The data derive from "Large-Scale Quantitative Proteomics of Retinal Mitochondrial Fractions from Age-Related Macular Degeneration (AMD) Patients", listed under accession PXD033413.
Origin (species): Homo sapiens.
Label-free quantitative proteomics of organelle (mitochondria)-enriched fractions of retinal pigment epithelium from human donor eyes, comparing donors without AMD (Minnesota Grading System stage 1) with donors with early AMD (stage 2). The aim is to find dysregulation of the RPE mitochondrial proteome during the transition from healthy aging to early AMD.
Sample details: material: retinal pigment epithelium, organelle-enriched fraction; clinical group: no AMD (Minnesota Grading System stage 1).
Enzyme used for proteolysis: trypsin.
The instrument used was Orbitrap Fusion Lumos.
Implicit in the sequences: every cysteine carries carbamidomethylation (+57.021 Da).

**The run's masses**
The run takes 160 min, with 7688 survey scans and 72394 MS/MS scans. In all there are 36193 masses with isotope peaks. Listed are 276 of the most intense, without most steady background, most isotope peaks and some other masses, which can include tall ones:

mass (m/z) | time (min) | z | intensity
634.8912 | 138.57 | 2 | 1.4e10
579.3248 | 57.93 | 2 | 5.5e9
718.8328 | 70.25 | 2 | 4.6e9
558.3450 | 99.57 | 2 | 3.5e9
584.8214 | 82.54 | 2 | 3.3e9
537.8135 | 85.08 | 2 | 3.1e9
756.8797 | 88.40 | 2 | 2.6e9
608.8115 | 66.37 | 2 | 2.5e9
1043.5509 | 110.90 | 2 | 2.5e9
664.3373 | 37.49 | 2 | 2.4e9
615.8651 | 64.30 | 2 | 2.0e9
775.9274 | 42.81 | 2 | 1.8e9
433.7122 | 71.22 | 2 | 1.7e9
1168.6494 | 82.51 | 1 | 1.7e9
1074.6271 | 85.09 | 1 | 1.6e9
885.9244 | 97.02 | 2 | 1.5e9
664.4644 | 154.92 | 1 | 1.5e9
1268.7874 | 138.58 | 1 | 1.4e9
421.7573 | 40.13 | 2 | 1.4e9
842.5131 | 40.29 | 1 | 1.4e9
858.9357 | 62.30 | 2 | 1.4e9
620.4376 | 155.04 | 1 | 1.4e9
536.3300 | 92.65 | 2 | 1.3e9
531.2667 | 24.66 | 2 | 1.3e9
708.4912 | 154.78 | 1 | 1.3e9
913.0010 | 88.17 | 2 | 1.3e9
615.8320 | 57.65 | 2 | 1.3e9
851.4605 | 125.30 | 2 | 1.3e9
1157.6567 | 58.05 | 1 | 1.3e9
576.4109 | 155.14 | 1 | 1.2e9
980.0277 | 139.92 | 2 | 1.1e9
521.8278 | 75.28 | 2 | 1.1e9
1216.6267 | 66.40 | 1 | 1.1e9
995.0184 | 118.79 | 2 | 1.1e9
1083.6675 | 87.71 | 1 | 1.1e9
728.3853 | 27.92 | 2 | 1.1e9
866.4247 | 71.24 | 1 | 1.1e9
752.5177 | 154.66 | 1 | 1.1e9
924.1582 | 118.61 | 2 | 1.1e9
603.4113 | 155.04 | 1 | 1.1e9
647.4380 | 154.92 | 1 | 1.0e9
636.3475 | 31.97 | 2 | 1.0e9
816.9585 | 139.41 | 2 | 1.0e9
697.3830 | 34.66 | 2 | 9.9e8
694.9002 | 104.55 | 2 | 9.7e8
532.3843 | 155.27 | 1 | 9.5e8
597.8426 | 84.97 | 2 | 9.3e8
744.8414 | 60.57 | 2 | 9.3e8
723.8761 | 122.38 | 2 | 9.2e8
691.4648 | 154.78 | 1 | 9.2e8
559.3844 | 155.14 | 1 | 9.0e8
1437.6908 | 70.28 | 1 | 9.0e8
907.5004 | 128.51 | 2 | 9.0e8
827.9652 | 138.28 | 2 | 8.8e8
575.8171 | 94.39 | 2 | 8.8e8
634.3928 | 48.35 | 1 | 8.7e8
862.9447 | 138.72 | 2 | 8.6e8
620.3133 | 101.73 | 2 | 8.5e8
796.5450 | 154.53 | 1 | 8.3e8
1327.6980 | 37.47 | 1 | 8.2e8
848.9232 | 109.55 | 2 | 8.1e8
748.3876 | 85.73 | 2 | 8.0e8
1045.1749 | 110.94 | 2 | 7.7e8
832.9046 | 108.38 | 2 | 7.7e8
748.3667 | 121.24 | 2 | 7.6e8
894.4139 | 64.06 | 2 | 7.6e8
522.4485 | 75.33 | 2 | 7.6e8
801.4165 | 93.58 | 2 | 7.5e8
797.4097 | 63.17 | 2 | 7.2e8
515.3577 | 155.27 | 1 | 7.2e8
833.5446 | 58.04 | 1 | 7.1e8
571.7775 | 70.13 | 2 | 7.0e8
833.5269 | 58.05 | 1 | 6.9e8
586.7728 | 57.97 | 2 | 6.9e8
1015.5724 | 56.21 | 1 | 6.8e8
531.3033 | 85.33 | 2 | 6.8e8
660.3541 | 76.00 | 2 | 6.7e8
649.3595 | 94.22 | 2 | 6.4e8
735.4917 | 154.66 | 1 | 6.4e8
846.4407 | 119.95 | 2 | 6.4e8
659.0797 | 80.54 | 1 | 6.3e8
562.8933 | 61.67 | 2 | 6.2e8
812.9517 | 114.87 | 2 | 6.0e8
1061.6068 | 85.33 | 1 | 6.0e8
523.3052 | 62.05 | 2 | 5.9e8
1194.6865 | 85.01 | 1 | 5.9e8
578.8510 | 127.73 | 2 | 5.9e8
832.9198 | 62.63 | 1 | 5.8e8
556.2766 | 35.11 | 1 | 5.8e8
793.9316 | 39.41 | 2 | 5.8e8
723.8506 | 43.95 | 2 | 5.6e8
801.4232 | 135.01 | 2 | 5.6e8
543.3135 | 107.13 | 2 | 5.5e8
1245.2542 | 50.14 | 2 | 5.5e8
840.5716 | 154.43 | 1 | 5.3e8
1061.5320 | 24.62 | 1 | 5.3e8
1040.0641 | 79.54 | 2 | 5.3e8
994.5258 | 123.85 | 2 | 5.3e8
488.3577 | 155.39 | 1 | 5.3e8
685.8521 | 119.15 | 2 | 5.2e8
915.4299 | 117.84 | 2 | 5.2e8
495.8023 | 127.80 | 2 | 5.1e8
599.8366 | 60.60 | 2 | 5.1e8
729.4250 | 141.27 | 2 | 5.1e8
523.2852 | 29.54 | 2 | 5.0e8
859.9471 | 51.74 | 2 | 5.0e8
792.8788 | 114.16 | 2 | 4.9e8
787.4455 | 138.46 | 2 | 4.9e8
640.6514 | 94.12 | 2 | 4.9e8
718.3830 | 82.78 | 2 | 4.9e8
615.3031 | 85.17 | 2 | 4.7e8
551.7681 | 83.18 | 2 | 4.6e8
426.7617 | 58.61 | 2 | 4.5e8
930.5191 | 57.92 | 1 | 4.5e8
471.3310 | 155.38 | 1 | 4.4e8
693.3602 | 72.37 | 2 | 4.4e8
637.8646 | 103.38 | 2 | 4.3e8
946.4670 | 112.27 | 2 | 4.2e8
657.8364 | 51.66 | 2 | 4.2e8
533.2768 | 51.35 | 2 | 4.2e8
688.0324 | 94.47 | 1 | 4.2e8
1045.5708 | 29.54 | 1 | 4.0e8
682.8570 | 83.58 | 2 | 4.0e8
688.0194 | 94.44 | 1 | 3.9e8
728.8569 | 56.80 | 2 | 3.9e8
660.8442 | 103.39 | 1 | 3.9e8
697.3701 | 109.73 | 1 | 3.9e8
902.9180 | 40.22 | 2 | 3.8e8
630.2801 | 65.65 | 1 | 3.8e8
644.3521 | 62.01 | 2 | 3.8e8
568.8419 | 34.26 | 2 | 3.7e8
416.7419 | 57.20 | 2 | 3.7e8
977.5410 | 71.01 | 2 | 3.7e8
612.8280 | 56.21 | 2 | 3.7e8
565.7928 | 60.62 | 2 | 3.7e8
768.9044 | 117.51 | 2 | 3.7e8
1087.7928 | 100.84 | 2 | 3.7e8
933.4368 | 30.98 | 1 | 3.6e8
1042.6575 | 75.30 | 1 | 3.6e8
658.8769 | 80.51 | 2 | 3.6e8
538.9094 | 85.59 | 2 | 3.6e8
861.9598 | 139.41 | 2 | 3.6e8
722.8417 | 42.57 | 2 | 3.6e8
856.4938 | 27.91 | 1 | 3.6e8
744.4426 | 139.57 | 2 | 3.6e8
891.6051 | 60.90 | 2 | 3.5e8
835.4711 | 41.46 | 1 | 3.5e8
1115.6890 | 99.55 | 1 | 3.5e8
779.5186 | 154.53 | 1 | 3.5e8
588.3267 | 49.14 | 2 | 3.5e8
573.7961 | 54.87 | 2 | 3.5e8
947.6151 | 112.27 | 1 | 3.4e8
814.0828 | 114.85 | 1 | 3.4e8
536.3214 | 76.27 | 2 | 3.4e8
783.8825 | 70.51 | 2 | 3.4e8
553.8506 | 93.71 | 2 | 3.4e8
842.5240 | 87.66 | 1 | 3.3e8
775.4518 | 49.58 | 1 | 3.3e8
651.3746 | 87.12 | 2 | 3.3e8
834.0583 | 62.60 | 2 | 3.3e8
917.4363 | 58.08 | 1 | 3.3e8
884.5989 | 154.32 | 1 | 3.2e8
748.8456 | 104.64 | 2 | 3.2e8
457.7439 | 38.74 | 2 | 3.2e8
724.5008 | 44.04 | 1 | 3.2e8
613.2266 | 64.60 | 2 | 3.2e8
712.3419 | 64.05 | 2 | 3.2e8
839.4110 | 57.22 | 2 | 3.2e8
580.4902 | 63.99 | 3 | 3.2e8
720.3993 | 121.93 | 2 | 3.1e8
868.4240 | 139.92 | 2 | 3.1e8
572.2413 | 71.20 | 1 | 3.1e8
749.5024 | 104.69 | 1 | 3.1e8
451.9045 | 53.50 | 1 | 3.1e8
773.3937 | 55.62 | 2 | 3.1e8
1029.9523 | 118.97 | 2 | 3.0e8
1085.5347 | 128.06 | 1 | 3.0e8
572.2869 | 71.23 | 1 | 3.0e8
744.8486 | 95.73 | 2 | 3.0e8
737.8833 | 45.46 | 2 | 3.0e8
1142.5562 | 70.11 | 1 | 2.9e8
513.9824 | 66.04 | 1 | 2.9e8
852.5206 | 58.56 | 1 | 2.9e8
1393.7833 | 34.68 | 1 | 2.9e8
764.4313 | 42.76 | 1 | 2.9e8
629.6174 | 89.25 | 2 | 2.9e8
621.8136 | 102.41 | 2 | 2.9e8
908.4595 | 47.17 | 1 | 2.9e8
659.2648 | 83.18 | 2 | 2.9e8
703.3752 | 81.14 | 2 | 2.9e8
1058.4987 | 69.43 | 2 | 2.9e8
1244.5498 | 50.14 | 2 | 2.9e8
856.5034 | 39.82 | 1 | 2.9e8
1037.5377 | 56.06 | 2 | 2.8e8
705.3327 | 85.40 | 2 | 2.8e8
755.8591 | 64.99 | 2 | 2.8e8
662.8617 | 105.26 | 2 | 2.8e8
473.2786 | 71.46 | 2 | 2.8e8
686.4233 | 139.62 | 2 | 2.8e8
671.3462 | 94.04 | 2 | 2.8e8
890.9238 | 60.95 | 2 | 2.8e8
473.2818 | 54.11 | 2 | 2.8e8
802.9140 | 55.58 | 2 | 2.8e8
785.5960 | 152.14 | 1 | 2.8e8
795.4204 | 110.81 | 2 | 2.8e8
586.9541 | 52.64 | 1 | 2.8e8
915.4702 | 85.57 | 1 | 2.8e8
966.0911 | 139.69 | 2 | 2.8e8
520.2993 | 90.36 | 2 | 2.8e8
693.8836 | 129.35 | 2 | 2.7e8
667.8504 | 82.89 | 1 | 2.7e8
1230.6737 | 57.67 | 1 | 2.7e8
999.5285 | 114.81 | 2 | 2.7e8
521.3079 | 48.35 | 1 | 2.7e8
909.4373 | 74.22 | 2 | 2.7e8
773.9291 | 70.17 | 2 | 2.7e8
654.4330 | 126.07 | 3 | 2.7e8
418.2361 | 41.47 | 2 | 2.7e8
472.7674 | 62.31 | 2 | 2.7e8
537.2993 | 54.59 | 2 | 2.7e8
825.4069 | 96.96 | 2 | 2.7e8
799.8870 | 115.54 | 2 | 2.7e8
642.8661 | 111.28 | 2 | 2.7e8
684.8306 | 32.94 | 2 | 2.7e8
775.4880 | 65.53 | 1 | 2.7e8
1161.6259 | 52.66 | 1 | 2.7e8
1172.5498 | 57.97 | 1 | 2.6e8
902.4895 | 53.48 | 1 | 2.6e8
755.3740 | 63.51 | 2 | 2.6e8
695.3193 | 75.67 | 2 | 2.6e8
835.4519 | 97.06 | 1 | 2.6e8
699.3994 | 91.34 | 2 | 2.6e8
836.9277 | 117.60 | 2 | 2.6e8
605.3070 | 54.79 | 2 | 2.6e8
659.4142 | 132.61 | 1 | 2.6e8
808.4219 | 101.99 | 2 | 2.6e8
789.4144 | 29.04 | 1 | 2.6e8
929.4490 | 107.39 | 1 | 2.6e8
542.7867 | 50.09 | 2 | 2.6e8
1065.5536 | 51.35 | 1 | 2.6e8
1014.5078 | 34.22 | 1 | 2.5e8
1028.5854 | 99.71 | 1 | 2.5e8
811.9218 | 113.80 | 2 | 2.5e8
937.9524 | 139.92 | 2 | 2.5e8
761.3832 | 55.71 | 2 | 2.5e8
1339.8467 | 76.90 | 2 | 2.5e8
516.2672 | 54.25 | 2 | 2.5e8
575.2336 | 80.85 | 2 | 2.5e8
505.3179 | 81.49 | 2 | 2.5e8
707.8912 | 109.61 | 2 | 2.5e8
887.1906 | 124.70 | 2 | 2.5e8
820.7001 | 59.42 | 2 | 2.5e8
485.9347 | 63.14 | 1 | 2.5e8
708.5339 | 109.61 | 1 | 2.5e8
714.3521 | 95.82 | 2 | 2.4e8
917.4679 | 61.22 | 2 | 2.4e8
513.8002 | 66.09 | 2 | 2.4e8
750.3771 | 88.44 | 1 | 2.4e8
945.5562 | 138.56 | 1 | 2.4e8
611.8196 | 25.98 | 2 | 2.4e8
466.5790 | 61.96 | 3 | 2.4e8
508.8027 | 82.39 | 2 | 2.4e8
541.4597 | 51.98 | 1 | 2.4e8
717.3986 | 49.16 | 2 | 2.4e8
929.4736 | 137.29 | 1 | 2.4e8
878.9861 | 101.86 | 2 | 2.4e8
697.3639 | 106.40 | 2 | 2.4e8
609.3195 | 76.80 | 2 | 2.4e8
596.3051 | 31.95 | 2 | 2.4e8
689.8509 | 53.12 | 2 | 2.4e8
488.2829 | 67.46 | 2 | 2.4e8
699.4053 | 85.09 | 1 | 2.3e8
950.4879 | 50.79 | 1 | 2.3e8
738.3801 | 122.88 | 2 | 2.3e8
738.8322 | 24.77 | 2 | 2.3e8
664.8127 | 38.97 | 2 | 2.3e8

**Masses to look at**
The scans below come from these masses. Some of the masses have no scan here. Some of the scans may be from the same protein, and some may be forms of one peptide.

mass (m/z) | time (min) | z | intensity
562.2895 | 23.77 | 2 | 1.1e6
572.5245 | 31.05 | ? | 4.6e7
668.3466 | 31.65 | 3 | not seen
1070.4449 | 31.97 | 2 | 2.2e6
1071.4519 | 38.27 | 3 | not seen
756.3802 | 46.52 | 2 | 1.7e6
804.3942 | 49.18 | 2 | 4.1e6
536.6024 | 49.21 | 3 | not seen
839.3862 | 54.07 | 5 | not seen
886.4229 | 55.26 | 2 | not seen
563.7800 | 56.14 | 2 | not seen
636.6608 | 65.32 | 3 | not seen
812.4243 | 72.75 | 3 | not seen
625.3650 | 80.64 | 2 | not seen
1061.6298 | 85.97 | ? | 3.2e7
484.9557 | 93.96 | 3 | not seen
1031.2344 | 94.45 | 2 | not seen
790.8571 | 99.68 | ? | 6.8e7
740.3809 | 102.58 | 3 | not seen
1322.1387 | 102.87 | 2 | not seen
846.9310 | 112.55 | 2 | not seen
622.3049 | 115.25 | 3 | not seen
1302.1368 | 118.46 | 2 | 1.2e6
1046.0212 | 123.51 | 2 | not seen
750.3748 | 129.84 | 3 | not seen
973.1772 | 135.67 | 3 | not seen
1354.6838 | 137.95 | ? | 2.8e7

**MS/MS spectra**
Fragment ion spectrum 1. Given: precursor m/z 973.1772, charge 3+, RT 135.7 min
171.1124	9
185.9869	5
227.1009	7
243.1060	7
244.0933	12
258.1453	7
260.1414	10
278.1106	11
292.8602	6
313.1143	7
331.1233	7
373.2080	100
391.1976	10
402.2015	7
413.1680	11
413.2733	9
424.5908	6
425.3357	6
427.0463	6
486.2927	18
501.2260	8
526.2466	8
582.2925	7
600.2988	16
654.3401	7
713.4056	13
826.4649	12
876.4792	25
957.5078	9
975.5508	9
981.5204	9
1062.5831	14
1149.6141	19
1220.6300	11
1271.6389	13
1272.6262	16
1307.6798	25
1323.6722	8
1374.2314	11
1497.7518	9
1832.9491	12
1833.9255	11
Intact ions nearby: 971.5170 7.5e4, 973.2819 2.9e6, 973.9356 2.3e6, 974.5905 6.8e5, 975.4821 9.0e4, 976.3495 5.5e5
Peak annotations: y_3 +PEK = 373.2080 | y_4 +L = 486.2927 | y_7 +YNL = 876.4792 | y_8 +V = 975.5508 | y_9 +S = 1062.5831 | y_10 +S = 1149.6141 | y_12 +SA = 1307.6798 | y_12²⁺ = 654.3401 | y_17 = 1832.9491 | b_2 +AV = 171.1124 | b_5 +DQS = 501.2260 | b_6 +V = 600.2988 | b_8 +LL = 826.4649 | b_9 +M = 957.5078 | b_14 = 1497.7518 | b_6-H2O = 582.2925 | a_3 = 258.1453 | internal PE = 227.1009 | internal DQ = 244.0933 | internal MK = 260.1414 | internal YN = 278.1106 | internal DQS-H2O = 313.1143 | internal DQS = 331.1233 | internal YNL = 391.1976 | internal PDAE = 413.1680 | internal SVLL = 413.2733 | internal PDAEL = 526.2466
Call: AVDQSVLLMKPDAELSASSVYNLLPEK (0.99)

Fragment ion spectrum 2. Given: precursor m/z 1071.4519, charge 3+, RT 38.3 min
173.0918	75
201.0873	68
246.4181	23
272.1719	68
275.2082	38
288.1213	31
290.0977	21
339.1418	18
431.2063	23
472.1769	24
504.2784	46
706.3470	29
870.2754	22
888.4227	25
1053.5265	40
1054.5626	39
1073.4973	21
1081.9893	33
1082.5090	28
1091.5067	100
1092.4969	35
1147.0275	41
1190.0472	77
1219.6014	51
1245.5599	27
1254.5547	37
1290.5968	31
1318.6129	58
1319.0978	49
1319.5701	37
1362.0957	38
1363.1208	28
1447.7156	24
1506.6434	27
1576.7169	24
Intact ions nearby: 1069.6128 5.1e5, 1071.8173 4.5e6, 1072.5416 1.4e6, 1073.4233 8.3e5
Peak annotations: y_2 +KK = 275.2082 | y_4 +ND = 504.2784 | y_6 +SD = 706.3470 | y_10 = 1091.5067 | y_11 +K = 1219.6014 | y_13 +EV = 1447.7156 | y_14 +E = 1576.7169 | y_16²⁺ +AQ = 888.4227 | y_19²⁺ +EEE = 1081.9893 | y_21²⁺ +SE = 1190.0472 | y_22²⁺ +E = 1254.5547 | y_25²⁺ +SGA = 1362.0957 | y_28²⁺ +SSD = 1506.6434 | b_2 +AE = 201.0873 | b_3 +S = 288.1213 | y_10-H2O = 1073.4973 | y_22-H2O²⁺ = 1245.5599 | a_2 = 173.0918 | internal SSD = 290.0977
Call: AESSDSGAESEEEEAQEEVKGAEQSDNDKK (0.90)

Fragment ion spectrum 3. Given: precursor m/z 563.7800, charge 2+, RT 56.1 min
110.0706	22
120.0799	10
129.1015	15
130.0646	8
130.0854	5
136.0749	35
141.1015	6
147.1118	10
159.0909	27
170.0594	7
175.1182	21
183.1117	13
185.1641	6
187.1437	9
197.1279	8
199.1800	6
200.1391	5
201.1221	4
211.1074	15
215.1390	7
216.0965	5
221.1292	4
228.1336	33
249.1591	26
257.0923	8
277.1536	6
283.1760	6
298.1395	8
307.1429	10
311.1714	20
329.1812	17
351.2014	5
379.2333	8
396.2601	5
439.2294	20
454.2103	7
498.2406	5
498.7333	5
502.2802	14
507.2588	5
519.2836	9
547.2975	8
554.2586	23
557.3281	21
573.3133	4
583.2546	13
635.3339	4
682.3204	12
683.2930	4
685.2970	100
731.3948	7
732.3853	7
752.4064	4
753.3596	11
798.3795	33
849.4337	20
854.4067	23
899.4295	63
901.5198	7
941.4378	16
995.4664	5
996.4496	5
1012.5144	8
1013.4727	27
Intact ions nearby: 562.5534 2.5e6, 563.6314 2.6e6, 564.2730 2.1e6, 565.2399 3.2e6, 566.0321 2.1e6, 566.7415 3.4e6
Peak annotations: y_1 +R = 175.1182 | y_3 +YT = 439.2294 | y_4 +D = 554.2586 | y_5 +M = 685.2970 | y_6 +I = 798.3795 | y_7 +T = 899.4295 | y_8 +N = 1013.4727 | b_2 +LN = 228.1336 | b_3 +T = 329.1812 | y_8-H2O = 995.4664 | y_8-NH3 = 996.4496 | b_2-NH3 = 211.1074 | b_3-H2O = 311.1714 | a_2 = 200.1391 | internal TI-CO = 187.1437 | internal TI-H2O = 197.1279 | internal TI = 215.1390 | internal NT = 216.0965 | immonium Y = 136.0749
Call: LNTIMDYTR (0.99)

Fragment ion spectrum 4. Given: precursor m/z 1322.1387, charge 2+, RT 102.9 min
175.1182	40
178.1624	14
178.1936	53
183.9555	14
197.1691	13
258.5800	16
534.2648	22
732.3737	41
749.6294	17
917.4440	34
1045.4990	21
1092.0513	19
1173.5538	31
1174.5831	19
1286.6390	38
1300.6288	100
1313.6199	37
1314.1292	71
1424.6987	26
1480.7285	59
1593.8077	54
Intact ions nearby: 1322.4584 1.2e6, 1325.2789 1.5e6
Peak annotations: y_1 +R = 175.1182 | y_4 +PFD = 534.2648 | y_6 +PT = 732.3737 | y_9 +GGA = 917.4440 | y_10 +Q = 1045.4990 | y_11 +Q = 1173.5538 | y_12 +L = 1286.6390 | y_14 +GH = 1480.7285 | y_15 +L = 1593.8077 | precursor-NH3²⁺ = 1313.6199 | precursor-NH3²⁺+i = 1314.1292
Call: GVFDCRTN[Deamidated]VLGHLQQGGAPTPFDR (0.75); alternatively GVFDCRTNVLGHLQQGGAPTPFDR as its M+1 isotope (0.15)

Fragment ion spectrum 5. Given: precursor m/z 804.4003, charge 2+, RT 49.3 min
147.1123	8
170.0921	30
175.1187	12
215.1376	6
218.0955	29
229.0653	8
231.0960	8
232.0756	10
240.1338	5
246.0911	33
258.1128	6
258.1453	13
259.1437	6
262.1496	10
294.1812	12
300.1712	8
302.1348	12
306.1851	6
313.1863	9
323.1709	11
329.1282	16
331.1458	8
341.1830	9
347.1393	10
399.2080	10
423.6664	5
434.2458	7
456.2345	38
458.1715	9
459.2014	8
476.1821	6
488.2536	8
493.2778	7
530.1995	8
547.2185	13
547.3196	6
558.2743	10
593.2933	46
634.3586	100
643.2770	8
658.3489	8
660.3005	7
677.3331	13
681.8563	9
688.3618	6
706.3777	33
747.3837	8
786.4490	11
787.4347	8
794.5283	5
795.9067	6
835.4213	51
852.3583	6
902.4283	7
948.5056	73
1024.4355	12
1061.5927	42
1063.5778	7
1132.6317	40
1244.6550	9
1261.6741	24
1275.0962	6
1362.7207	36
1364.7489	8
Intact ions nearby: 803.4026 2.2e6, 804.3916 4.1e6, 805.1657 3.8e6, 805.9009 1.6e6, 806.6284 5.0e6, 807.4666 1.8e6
Peak annotations: y_1 +R = 175.1187 | y_2 +S = 262.1496 | y_3 +H = 399.2080 | y_4 +G = 456.2345 | y_5 +H = 593.2933 | y_6 +L = 706.3777 | y_7 +E = 835.4213 | y_8 +L = 948.5056 | y_9 +L = 1061.5927 | y_10 +A = 1132.6317 | y_11 +E = 1261.6741 | y_12 +T = 1362.7207 | y_12²⁺ = 681.8563 | y_13²⁺ +M = 747.3837 | b_2 +NM = 246.0911 | b_3 +T = 347.1393 | b_4 +E = 476.1821 | b_5 +A = 547.2185 | b_6 +L = 660.3005 | b_8 +LE = 902.4283 | y_6-H2O = 688.3618 | y_11-NH3 = 1244.6550 | b_2-NH3 = 229.0653 | b_3-H2O = 329.1282 | b_4-H2O = 458.1715 | b_5-NH3 = 530.1995 | b_6-NH3 = 643.2770 | a_2 = 218.0955 | internal TE = 231.0960 | internal TEA = 302.1348 | internal LELH = 493.2778
Call: NMTEALLELHGHSR (0.99)

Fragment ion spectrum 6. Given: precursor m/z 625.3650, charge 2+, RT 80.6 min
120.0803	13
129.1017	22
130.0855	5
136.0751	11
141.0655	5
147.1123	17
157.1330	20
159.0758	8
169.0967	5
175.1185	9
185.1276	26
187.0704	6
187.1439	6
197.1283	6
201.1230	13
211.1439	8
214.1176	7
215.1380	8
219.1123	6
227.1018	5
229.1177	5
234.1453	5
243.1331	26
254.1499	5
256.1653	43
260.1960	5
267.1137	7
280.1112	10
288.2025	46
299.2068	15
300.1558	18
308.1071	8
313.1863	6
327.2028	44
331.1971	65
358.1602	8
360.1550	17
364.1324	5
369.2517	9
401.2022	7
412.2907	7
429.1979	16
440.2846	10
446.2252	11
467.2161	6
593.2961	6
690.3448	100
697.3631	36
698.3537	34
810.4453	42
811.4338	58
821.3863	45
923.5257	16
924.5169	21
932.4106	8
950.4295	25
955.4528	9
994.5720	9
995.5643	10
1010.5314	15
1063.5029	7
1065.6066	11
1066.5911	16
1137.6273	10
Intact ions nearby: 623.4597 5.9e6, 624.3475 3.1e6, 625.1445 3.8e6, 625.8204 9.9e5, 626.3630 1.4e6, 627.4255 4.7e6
Peak annotations: y_1 +K = 147.1123 | y_2 +S = 234.1453 | y_8 = 923.5257 | y_9 +A = 994.5720 | y_10 +A = 1065.6066 | b_2 +AL = 185.1276 | b_3 +A = 256.1653 | b_4 +A = 327.2028 | y_1-H2O = 129.1017 | y_1-NH3 = 130.0855 | a_2 = 157.1330 | a_4 = 299.2068 | immonium Y = 136.0751
Call: ALAAYRASLVSK (0.90)
Apparently also in the isolation window: ADIEMPFDPSK (2+), giving b_2 = 187.0704 | b_3 = 300.1558 | y_3 = 331.1971 | b_4 = 429.1979 | y_4 = 446.2252 | y_5 = 593.2961 | y_6 = 690.3448 | y_7 = 821.3863 | y_8 = 950.4295

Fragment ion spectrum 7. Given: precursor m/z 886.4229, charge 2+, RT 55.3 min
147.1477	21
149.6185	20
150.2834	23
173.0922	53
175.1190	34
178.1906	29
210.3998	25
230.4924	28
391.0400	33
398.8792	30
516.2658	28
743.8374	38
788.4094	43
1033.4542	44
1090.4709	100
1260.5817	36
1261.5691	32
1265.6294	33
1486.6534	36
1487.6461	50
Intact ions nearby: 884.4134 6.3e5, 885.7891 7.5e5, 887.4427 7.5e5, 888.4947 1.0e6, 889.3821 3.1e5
Peak annotations: y_1 +R = 175.1190 | y_8 = 1033.4542 | y_9 +G = 1090.4709 | y_11 +GL = 1260.5817 | y_13²⁺ +PE = 743.8374 | b_2 +TA = 173.0922
Call: TALPEGLGPYCAETHR (0.90)

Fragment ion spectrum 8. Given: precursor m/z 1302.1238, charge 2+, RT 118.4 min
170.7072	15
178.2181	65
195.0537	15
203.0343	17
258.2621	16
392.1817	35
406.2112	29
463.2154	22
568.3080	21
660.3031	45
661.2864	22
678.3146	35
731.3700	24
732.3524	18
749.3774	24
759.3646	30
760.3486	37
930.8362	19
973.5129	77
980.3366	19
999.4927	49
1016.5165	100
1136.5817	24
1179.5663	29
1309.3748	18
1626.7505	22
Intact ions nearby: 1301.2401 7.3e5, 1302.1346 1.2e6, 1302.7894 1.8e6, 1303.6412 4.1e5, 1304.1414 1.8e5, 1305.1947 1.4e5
Peak annotations: y_3 +MQK = 406.2112 | y_9 = 1016.5165 | y_10 +Y = 1179.5663 | y_15 = 1626.7505 | b_3 +DLY = 392.1817 | b_4 +A = 463.2154 | b_6 +NT = 678.3146 | y_9-NH3 = 999.4927 | b_6-H2O = 660.3031 | b_6-NH3 = 661.2864 | b_7-H2O = 759.3646 | b_7-NH3 = 760.3486
Call: DLYANTVLSGGTTMYPGIADR[Deamidated]MQK (0.35)

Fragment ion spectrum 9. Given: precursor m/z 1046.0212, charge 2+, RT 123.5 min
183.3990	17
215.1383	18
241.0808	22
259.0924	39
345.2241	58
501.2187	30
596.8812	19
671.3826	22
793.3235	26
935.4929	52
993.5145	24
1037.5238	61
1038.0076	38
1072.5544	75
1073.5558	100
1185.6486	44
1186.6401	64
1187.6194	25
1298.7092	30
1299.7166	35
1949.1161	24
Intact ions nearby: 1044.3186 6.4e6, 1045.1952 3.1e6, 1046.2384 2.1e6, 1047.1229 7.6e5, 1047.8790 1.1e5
Peak annotations: y_3 +AVR = 345.2241 | y_8 = 935.4929 | y_9 +H = 1072.5544 | y_11 +LL = 1298.7092 | b_4 = 501.2187 | b_6 +YE = 793.3235 | a_2 = 215.1383 | internal EE-H2O = 241.0808 | internal EE = 259.0924 | y_9+i = 1073.5558 | y_11+i = 1299.7166
Call: EIEEYELLHTLNFDAVR (0.85)

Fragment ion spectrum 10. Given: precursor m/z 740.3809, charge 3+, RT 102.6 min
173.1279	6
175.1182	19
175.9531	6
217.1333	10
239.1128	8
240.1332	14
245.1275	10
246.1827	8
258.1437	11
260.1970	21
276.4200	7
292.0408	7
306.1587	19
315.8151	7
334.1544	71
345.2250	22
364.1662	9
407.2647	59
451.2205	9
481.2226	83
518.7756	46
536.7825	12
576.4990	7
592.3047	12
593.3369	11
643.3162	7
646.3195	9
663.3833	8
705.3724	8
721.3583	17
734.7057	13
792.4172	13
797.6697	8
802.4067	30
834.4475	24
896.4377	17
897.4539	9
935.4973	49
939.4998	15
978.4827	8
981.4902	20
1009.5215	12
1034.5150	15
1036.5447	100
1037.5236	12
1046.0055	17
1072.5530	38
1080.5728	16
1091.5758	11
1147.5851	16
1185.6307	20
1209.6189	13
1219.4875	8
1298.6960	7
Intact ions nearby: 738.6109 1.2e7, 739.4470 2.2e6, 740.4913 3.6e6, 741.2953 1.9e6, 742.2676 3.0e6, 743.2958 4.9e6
Compared with scan 9, the neutral mass is about 128.09 Da heavier. Recurring here: that scan's y_3, y_8, y_9 and y_11.
Peak annotations: y_1 +R = 175.1182 | y_3 +AV = 345.2250 | y_6 +NFD = 721.3583 | y_7 +L = 834.4475 | y_8 +T = 935.4973 | y_9 +H = 1072.5530 | y_9²⁺ = 536.7825 | y_10 +L = 1185.6307 | y_11 +L = 1298.6960 | y_16²⁺ = 981.4902 | y_17²⁺ +E = 1046.0055 | b_2 +KE = 258.1437 | b_8 = 1034.5150 | b_9 +L = 1147.5851 | y_12-H2O²⁺ = 705.3724 | y_17-NH3²⁺ = 1037.5236 | b_2-H2O = 240.1332 | b_5-H2O²⁺ = 306.1587 | precursor-NH3³⁺ = 734.7057
Call: KEIEEYELLHTLNFDAVR (0.99)

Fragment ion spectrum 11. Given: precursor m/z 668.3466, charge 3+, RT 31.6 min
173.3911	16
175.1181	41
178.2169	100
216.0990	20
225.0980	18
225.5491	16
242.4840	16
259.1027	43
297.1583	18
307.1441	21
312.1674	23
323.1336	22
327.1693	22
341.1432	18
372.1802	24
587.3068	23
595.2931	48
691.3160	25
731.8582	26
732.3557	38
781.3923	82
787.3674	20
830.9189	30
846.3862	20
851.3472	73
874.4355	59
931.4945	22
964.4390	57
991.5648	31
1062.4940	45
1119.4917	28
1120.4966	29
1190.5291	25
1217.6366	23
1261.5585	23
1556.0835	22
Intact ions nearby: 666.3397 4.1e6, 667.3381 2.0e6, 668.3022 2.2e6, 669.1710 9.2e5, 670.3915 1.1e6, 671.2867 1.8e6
Peak annotations: y_1 +R = 175.1181 | y_5 = 595.2931 | y_9 = 1062.4940 | y_13²⁺ = 731.8582 | y_14²⁺ +V = 781.3923 | y_15²⁺ +V = 830.9189 | y_16²⁺ +S = 874.4355 | y_13²⁺+i = 732.3557
Call: AAISVVTAEVHDSKPHEGR (0.90)

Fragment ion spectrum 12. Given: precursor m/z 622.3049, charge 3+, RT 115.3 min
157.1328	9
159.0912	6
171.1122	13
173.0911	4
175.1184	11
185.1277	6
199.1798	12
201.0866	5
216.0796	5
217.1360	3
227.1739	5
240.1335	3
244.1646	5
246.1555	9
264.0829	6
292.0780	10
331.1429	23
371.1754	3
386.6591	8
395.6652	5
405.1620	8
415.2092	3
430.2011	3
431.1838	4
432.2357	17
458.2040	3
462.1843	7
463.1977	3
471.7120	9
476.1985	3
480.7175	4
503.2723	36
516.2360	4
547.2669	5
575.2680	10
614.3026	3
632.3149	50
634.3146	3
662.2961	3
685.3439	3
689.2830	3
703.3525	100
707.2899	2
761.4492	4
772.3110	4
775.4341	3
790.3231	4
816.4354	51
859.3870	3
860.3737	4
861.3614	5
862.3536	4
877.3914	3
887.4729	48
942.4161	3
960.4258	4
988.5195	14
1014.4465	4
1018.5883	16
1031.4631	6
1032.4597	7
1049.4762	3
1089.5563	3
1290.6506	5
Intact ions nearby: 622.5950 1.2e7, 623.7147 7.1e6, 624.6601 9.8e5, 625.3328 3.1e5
Peak annotations: y_1 +R = 175.1184 | y_2 +A = 246.1555 | y_3 +W = 432.2357 | y_4 +A = 503.2723 | y_5 +E = 632.3149 | y_6 +A = 703.3525 | y_7 +I = 816.4354 | y_8 +A = 887.4729 | y_9 +T = 988.5195 | y_12 +SNT = 1290.6506 | b_2 +AV = 171.1122 | b_3 +C = 331.1429 | b_4 +M = 462.1843 | b_5 +L = 575.2680 | b_6 +S = 662.2961 | b_8 +NT = 877.3914 | b_10 +TA = 1049.4762 | y_3-NH3 = 415.2092 | y_5-H2O = 614.3026 | y_6-H2O = 685.3439 | b_8-H2O = 859.3870 | b_9-H2O = 960.4258 | b_10-H2O = 1031.4631 | internal AI-CO = 157.1328 | internal TA = 173.0911 | internal AI = 185.1277 | internal AE = 201.0866 | internal CM-CO = 264.0829 | internal CM = 292.0780 | internal CML = 405.1620 | internal AEAW = 458.2040 | immonium W = 159.0912 | b_10-H2O+i = 1032.4597
Call: AVCMLSNTTAIAEAWAR (0.99)

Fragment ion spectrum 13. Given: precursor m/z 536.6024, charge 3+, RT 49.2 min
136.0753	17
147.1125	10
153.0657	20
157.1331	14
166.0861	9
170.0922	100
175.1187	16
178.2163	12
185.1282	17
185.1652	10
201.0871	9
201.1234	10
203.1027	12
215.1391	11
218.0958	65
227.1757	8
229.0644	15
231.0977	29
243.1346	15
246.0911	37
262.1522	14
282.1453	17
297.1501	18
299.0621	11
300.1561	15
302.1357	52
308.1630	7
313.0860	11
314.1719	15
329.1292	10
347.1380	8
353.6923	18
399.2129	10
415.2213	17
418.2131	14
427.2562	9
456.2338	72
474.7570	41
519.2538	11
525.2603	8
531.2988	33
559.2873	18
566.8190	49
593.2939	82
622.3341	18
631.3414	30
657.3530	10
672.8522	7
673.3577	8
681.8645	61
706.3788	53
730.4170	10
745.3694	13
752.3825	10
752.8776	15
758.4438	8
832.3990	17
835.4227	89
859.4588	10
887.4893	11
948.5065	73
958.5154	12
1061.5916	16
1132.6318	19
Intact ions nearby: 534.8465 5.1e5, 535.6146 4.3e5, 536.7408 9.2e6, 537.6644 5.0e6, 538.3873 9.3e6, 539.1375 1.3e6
The same neutral mass as scan 5, in a different charge state and at about the same time. Shared peaks include scan 5's y_4, y_5, y_6, y_7, y_8, y_9, y_10 and y_12²⁺.
Peak annotations: y_1 +R = 175.1187 | y_2 +S = 262.1522 | y_3 +H = 399.2129 | y_4 +G = 456.2338 | y_5 +H = 593.2939 | y_5²⁺ = 297.1501 | y_6 +L = 706.3788 | y_6²⁺ = 353.6923 | y_7 +E = 835.4227 | y_7²⁺ = 418.2131 | y_8 +L = 948.5065 | y_8²⁺ = 474.7570 | y_9 +L = 1061.5916 | y_9²⁺ = 531.2988 | y_10 +A = 1132.6318 | y_10²⁺ = 566.8190 | y_11²⁺ +E = 631.3414 | y_12²⁺ +T = 681.8645 | b_2 +NM = 246.0911 | b_3 +T = 347.1380 | y_11-H2O²⁺ = 622.3341 | y_12-H2O²⁺ = 672.8522 | b_2-NH3 = 229.0644 | b_3-H2O = 329.1292 | a_2 = 218.0958 | internal AL-CO = 157.1331 | internal AL = 185.1282 | internal EA = 201.0871 | internal TE-CO = 203.1027 | internal LE-CO = 215.1391 | internal LL = 227.1757 | internal TE = 231.0977 | internal LE = 243.1346 | internal TEA = 302.1357 | internal EAL = 314.1719 | internal TEAL = 415.2213 | internal EALL = 427.2562 | y_12-H2O²⁺+i = 673.3577
Call: NMTEALLELHGHSR (0.99)

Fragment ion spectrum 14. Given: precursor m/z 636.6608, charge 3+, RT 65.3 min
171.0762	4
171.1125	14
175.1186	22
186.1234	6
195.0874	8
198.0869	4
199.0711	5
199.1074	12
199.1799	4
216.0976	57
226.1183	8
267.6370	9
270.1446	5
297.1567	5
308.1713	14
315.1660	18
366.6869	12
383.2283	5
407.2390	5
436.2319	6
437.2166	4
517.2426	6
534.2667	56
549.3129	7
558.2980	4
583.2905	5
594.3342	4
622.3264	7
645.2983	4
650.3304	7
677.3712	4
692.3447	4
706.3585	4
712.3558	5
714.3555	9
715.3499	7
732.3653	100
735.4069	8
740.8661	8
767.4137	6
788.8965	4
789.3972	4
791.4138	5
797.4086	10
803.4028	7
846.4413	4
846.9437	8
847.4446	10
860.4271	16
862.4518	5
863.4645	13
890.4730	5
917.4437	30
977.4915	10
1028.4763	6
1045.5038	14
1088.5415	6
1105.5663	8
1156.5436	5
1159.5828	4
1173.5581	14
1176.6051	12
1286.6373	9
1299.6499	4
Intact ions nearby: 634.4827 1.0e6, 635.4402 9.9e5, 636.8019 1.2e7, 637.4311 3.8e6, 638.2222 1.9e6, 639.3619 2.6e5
Peak annotations: y_1 +R = 175.1186 | y_3 +FD = 437.2166 | y_4 +P = 534.2667 | y_4²⁺ = 267.6370 | y_6 +PT = 732.3653 | y_6²⁺ = 366.6869 | y_7 +A = 803.4028 | y_8 +G = 860.4271 | y_9 +G = 917.4437 | y_10 +Q = 1045.5038 | y_11 +Q = 1173.5581 | y_12 +L = 1286.6373 | y_13²⁺ +H = 712.3558 | y_14²⁺ +G = 740.8661 | y_15²⁺ +L = 797.4086 | y_16²⁺ +V = 846.9437 | b_2 +TN = 216.0976 | b_3 +V = 315.1660 | b_6 +LGH = 622.3264 | b_7 +L = 735.4069 | b_8 +Q = 863.4645 | b_11 +QGG = 1105.5663 | b_12 +A = 1176.6051 | y_4-NH3 = 517.2426 | y_6-H2O = 714.3555 | y_10-NH3 = 1028.4763 | y_11-NH3 = 1156.5436 | y_15-NH3²⁺ = 788.8965 | b_2-H2O = 198.0869 | b_2-NH3 = 199.0711 | b_3-H2O = 297.1567 | b_8-NH3 = 846.4413 | b_11-NH3 = 1088.5415 | b_12-NH3 = 1159.5828 | a_6 = 594.3342 | internal LG = 171.1125 | internal GH = 195.0874 | internal PT = 199.1074 | internal GAP = 226.1183 | internal APT = 270.1446 | internal LGH = 308.1713 | internal VLGH = 407.2390 | internal GHLQ = 436.2319 | y_15-NH3²⁺+i = 789.3972 | y_16²⁺+i = 847.4446
Call: TNVLGHLQQGGAPTPFDR (0.99)

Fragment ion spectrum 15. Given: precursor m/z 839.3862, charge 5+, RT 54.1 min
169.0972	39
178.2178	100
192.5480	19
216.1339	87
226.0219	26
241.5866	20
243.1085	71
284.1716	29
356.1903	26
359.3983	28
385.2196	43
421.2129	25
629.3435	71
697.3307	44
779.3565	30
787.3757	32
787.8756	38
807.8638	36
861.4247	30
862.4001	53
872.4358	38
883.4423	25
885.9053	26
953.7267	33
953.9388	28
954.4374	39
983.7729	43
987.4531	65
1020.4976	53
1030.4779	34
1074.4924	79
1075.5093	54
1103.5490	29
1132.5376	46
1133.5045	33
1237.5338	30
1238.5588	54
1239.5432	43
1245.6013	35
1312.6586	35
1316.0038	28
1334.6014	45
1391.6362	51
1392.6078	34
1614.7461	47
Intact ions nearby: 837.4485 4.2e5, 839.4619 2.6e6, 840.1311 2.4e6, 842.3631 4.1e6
Peak annotations: y_2 +HK = 284.1716 | y_3 +T = 385.2196 | y_5 +ML = 629.3435 | y_7 +NE = 872.4358 | y_8 +D = 987.4531 | y_9 +S = 1074.4924 | y_10 +Y = 1237.5338 | y_11 +P = 1334.6014 | y_12 +G = 1391.6362 | b_2 +SK = 216.1339 | b_11 = 1075.5093 | b_12 +G = 1132.5376 | b_13 +I = 1245.6013
Call: SKPAPSESAGYGIPLKDGDEKTDEEAEGPYSDNEMLTHK (0.90)

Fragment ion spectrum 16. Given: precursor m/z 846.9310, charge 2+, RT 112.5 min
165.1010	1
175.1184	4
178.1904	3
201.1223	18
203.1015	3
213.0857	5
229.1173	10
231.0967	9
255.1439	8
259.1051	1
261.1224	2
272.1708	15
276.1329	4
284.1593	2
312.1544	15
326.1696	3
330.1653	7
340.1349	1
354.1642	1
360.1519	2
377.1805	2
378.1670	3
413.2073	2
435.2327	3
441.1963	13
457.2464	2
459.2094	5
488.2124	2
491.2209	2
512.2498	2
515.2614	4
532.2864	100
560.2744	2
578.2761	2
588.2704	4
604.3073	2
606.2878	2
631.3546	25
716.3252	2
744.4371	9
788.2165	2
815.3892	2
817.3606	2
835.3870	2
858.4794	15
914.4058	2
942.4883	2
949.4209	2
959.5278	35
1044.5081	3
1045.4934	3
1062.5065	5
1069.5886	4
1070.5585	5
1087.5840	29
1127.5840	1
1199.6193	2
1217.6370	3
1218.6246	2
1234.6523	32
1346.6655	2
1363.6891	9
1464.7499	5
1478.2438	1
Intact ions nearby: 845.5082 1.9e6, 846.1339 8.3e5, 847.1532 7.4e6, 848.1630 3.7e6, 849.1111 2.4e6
Peak annotations: y_1 +R = 175.1184 | y_2 +P = 272.1708 | y_3 +Y = 435.2327 | y_4 +P = 532.2864 | y_5 +V = 631.3546 | y_6 +L = 744.4371 | y_7 +N = 858.4794 | y_8 +T = 959.5278 | y_9 +Q = 1087.5840 | y_10 +F = 1234.6523 | y_11 +E = 1363.6891 | y_12 +T = 1464.7499 | b_2 +DL = 229.1173 | b_3 +T = 330.1653 | b_4 +E = 459.2094 | b_7 +FQT = 835.3870 | b_8 +N = 949.4209 | b_9 +L = 1062.5065 | y_2-NH3 = 255.1439 | y_4-NH3 = 515.2614 | y_9-NH3 = 1070.5585 | y_10-NH3 = 1217.6370 | y_11-NH3 = 1346.6655 | b_3-H2O = 312.1544 | b_4-H2O = 441.1963 | b_5-H2O = 588.2704 | b_6-H2O = 716.3252 | a_2 = 201.1223 | internal TE-CO = 203.1015 | internal TE-H2O = 213.0857 | internal TE = 231.0967 | internal PY = 261.1224 | internal FQ = 276.1329 | internal TEF-H2O = 360.1519 | internal FQT = 377.1805 | internal TEF = 378.1670 | internal VPYP = 457.2464 | internal FQTN = 491.2209
Call: DLTEFQTNLVPYPR (0.99)

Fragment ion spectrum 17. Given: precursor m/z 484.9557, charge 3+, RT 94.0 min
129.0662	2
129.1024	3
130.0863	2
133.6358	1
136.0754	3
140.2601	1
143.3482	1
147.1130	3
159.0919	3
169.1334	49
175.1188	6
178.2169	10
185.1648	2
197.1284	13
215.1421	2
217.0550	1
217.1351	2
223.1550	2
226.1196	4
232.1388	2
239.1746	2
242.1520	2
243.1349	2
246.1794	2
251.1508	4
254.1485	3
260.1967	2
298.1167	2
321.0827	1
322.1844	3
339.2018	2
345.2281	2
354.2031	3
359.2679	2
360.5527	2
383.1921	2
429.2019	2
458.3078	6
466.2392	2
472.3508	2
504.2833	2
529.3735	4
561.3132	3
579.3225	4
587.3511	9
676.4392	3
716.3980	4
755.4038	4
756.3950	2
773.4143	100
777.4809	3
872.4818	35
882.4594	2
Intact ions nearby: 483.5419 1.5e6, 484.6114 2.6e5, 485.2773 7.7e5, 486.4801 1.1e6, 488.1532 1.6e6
Peak annotations: y_1 +K = 147.1130 | y_2 +V = 246.1794 | y_3 +I = 359.2679 | y_4 +I = 472.3508 | y_5 +G = 529.3735 | y_6 +F = 676.4392 | y_7 +T = 777.4809 | b_2 +HL = 251.1508 | b_3 +A = 322.1844 | b_6 +LSG = 579.3225 | y_1-H2O = 129.1024 | y_1-NH3 = 130.0863 | b_5-H2O = 504.2833 | b_6-H2O = 561.3132 | a_2 = 223.1550
Call: HLALSGPTFGIIVK (0.90)

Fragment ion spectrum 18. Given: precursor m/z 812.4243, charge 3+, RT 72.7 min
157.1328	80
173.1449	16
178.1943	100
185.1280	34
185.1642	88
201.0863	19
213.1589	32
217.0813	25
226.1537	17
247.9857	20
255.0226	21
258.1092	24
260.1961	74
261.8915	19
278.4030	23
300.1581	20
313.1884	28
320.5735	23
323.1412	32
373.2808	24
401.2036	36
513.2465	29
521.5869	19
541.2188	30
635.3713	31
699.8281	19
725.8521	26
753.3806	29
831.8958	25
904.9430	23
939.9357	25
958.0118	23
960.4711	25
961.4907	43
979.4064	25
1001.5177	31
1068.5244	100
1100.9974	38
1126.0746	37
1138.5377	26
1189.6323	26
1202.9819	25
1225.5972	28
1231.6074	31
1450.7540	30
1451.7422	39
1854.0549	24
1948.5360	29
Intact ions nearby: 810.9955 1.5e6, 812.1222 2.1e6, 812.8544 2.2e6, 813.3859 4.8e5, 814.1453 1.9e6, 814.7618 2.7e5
Peak annotations: y_2 +IK = 260.1961 | y_3 +I = 373.2808 | y_10 = 1225.5972 | y_12 +PK = 1450.7540 | y_15²⁺ +EQT = 904.9430 | y_16²⁺ +L = 961.4907 | y_19²⁺ +DTL = 1126.0746 | b_2 +AL = 185.1280 | b_3 +D = 300.1581 | b_4 +T = 401.2036 | a_2 = 157.1328
Call: ALDTLLEQTPKEDDEHQVIIK (0.90)

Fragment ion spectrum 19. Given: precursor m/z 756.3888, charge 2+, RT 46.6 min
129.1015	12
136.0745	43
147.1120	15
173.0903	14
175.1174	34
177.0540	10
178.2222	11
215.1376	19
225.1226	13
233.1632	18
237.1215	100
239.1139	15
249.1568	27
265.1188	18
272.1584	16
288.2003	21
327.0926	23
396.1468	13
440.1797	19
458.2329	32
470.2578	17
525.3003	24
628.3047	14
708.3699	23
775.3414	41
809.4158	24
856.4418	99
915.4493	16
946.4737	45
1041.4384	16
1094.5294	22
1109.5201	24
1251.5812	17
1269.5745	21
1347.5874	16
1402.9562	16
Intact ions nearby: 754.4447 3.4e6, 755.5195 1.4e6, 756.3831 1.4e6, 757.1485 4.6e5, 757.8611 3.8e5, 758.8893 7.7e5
Peak annotations: y_1 +R = 175.1174 | y_4 +PEG = 458.2329 | y_6 +HL = 708.3699 | y_7 +T = 809.4158 | y_8 +H = 946.4737 | b_2 +TA = 173.0903 | b_3 +V = 272.1584
Call: TAVFFHTHLPEGR (0.99)

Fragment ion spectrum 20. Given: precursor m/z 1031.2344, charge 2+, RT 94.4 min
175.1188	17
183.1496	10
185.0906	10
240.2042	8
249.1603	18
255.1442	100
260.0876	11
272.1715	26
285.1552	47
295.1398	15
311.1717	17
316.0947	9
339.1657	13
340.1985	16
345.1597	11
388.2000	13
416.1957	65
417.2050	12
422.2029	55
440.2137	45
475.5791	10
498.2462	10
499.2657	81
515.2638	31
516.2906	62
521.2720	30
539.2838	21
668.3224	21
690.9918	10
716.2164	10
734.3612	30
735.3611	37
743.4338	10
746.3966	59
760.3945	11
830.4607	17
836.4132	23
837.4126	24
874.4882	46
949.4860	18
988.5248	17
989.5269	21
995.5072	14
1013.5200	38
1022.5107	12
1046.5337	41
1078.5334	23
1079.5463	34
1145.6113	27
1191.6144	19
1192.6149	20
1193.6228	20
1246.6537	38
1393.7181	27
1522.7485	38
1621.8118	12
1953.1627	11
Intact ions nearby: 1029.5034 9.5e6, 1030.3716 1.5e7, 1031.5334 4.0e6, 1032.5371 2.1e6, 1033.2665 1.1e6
Peak annotations: none made
Call: no reliable match

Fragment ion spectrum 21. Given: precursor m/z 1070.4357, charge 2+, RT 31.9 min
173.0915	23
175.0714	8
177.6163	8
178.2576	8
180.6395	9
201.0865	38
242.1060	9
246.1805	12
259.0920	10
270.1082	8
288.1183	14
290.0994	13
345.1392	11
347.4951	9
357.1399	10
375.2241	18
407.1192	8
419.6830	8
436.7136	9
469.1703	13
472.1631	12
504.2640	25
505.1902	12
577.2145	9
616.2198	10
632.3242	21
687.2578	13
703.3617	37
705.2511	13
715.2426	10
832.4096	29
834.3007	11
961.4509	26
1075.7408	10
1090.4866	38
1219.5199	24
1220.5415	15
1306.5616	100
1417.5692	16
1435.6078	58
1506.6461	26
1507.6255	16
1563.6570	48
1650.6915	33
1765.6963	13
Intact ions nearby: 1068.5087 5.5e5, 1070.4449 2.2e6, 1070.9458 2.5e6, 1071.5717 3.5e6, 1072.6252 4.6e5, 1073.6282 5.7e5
Peak annotations: y_2 +VK = 246.1805 | y_3 +E = 375.2241 | y_4 +E = 504.2640 | y_5 +Q = 632.3242 | y_6 +A = 703.3617 | y_7 +E = 832.4096 | y_8 +E = 961.4509 | y_9 +E = 1090.4866 | y_10 +E = 1219.5199 | y_11 +S = 1306.5616 | y_12 +E = 1435.6078 | y_13 +A = 1506.6461 | y_14 +G = 1563.6570 | y_15 +S = 1650.6915 | y_16 +D = 1765.6963 | b_2 +AE = 201.0865 | b_3 +S = 288.1183 | b_6 +SDS = 577.2145 | b_9 +GAE = 834.3007 | y_12-H2O = 1417.5692 | b_3-H2O = 270.1082 | b_4-H2O = 357.1399 | b_5-H2O = 472.1631 | b_7-H2O = 616.2198 | b_8-H2O = 687.2578 | a_2 = 173.0915 | internal SS = 175.0714 | internal EE = 259.0920 | internal SSD = 290.0994 | internal SGAE = 345.1392
Call: AESSDSGAESEEEEAQEEVK (0.99)

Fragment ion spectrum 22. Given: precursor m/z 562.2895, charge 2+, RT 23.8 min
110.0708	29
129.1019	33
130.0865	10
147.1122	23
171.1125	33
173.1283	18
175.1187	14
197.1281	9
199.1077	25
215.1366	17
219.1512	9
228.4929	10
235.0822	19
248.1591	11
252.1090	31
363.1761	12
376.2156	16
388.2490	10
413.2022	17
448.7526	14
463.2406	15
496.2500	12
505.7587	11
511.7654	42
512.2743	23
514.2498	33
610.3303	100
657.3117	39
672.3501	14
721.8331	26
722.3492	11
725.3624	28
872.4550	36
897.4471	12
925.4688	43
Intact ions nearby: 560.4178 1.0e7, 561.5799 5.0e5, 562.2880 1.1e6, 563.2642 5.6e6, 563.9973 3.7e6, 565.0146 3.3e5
Peak annotations: y_1 +K = 147.1122 | y_2 +T = 248.1591 | y_3 +Q = 376.2156 | y_5 +PH = 610.3303 | y_6 +D = 725.3624 | y_6²⁺ = 363.1761 | y_8 +SL = 925.4688 | y_8²⁺ = 463.2406 | y_9²⁺ +P = 511.7654 | b_2 +TP = 199.1077 | b_5 +SLD = 514.2498 | y_1-H2O = 129.1019 | y_1-NH3 = 130.0865 | a_2 = 171.1125 | internal PSLD = 413.2022 | immonium H = 110.0708
Call: TPSLDPHQTK (0.99)

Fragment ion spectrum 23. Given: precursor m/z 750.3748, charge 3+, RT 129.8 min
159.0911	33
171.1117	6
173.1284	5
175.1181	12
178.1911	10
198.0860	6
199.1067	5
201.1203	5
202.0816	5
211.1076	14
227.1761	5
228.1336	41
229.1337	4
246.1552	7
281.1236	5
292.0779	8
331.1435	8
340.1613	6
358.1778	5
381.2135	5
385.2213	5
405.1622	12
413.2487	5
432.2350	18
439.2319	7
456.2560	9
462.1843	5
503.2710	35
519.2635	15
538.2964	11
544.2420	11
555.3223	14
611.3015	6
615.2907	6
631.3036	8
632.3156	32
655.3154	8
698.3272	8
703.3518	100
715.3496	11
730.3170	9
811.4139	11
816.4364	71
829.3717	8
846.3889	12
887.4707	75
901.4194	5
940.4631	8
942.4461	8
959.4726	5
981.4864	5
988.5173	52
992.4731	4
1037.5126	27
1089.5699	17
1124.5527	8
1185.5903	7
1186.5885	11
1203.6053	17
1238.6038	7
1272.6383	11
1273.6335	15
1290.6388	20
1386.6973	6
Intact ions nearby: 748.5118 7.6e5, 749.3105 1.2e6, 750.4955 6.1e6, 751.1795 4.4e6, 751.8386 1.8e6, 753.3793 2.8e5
Relative to scan 12, this peptide measures about 384.21 Da heavier. Recurring here: scan 12's y_3, y_4, y_5, y_6, y_7, y_8, y_9 and y_12. Moved by the same mass: scan 12's b_2 to 555.3223 (b_5 here), b_3 to 715.3496 (b_6 here), b_4 to 846.3889 (b_7 here), b_5 to 959.4726 (b_8 here).
Peak annotations: y_1 +R = 175.1181 | y_2 +A = 246.1552 | y_3 +W = 432.2350 | y_4 +A = 503.2710 | y_5 +E = 632.3156 | y_6 +A = 703.3518 | y_7 +I = 816.4364 | y_8 +A = 887.4707 | y_9 +T = 988.5173 | y_10 +T = 1089.5699 | y_11 +N = 1203.6053 | y_12 +S = 1290.6388 | b_2 +VQ = 228.1336 | b_3 +R[Deamidated] = 385.2213 | b_4 +A = 456.2560 | b_5 +V = 555.3223 | b_6 +C = 715.3496 | b_6²⁺ = 358.1778 | b_7 +M = 846.3889 | b_8 +L = 959.4726 | b_11²⁺ +SNT = 631.3036 | y_5-NH3 = 615.2907 | y_11-H2O = 1185.5903 | y_11-NH3 = 1186.5885 | y_12-H2O = 1272.6383 | y_13-NH3 = 1386.6973 | b_2-NH3 = 211.1076 | b_4-NH3 = 439.2319 | b_5-NH3 = 538.2964 | b_6-NH3 = 698.3272 | b_7-NH3 = 829.3717 | b_8-NH3 = 942.4461 | internal AV = 171.1117 | internal SN = 202.0816 | internal CM = 292.0779 | internal AVC = 331.1435 | internal CML = 405.1622 | internal AVCM = 462.1843 | immonium W = 159.0911 | y_12-H2O+i = 1273.6335
Call: VQR[Deamidated]AVCMLSNTTAIAEAWAR (0.90)

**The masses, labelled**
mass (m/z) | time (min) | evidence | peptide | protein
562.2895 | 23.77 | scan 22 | TPSLDPHQTK | STAT2
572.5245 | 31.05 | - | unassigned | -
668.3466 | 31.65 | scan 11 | AAISVVTAEVHDSKPHEGR | MERTK
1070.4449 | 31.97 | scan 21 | AESSDSGAESEEEEAQEEVK | ACBD5
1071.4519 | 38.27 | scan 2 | AESSDSGAESEEEEAQEEVKGAEQSDNDKK | ACBD5
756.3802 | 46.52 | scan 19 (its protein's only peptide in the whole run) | TAVFFHTHLPEGR | PIGB (rests on one peptide)
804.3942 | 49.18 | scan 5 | NMTEALLELHGHSR | CORO2B
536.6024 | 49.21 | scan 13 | NMTEALLELHGHSR | CORO2B
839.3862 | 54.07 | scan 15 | SKPAPSESAGYGIPLKDGDEKTDEEAEGPYSDNEMLTHK | REEP3
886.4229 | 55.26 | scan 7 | TALPEGLGPYCAETHR | ATP13A2
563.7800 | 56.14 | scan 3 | LNTIMDYTR | ABCC1 (or a close relative)
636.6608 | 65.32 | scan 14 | TNVLGHLQQGGAPTPFDR | PFKL
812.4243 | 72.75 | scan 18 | ALDTLLEQTPKEDDEHQVIIK | DMXL2
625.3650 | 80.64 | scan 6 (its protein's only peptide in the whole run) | ALAAYRASLVSK | TOX3 (or a close relative) (rests on one peptide)
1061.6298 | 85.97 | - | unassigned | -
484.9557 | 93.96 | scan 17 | HLALSGPTFGIIVK | ATP13A2
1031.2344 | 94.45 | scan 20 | unassigned | -
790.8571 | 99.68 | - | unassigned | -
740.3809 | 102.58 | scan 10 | KEIEEYELLHTLNFDAVR | ATP11C
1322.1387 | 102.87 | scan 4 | GVFDCRTN[Deamidated]VLGHLQQGGAPTPFDR (uncertain) | PFKL
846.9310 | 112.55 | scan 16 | DLTEFQTNLVPYPR | TUBA1A (or a close relative)
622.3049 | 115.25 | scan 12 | AVCMLSNTTAIAEAWAR | TUBA1A (or a close relative)
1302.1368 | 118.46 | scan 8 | DLYANTVLSGGTTMYPGIADR[Deamidated]MQK (only a guess) | ACTB (or a close relative), if the peptide is right
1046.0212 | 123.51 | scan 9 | EIEEYELLHTLNFDAVR | ATP11C
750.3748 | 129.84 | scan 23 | VQR[Deamidated]AVCMLSNTTAIAEAWAR | TUBA1A (or a close relative)
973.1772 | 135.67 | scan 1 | AVDQSVLLMKPDAELSASSVYNLLPEK | A2M
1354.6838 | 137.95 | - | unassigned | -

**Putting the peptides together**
- Scans 2 and 21: 2 peptides of Acyl-CoA-binding domain-containing protein 5 (ACBD5, Q5T8D3). These scans cover residues 191-220 of its 534 residues.
- Scans 4 and 14: 2 peptides of ATP-dependent 6-phosphofructokinase, liver type (PFKL, P17858). These scans cover residues 649-672 of its 780 residues.
- Scans 7 and 17: 2 peptides of Polyamine-transporting ATPase 13A2 (ATP13A2, Q9NQ11). These scans cover residues 355-370 and 822-835 of its 1180 residues.
- Scans 9 and 10: 2 peptides of Phospholipid-transporting ATPase IG (ATP11C, Q8NB49). These scans cover residues 530-547 of its 1132 residues.
- Scans 12, 16 and 23: 3 peptides of Tubulin alpha-1A chain (TUBA1A, Q71U36). These scans cover residues 251-264 and 371-390 of its 451 residues. Each could also come from a close relative.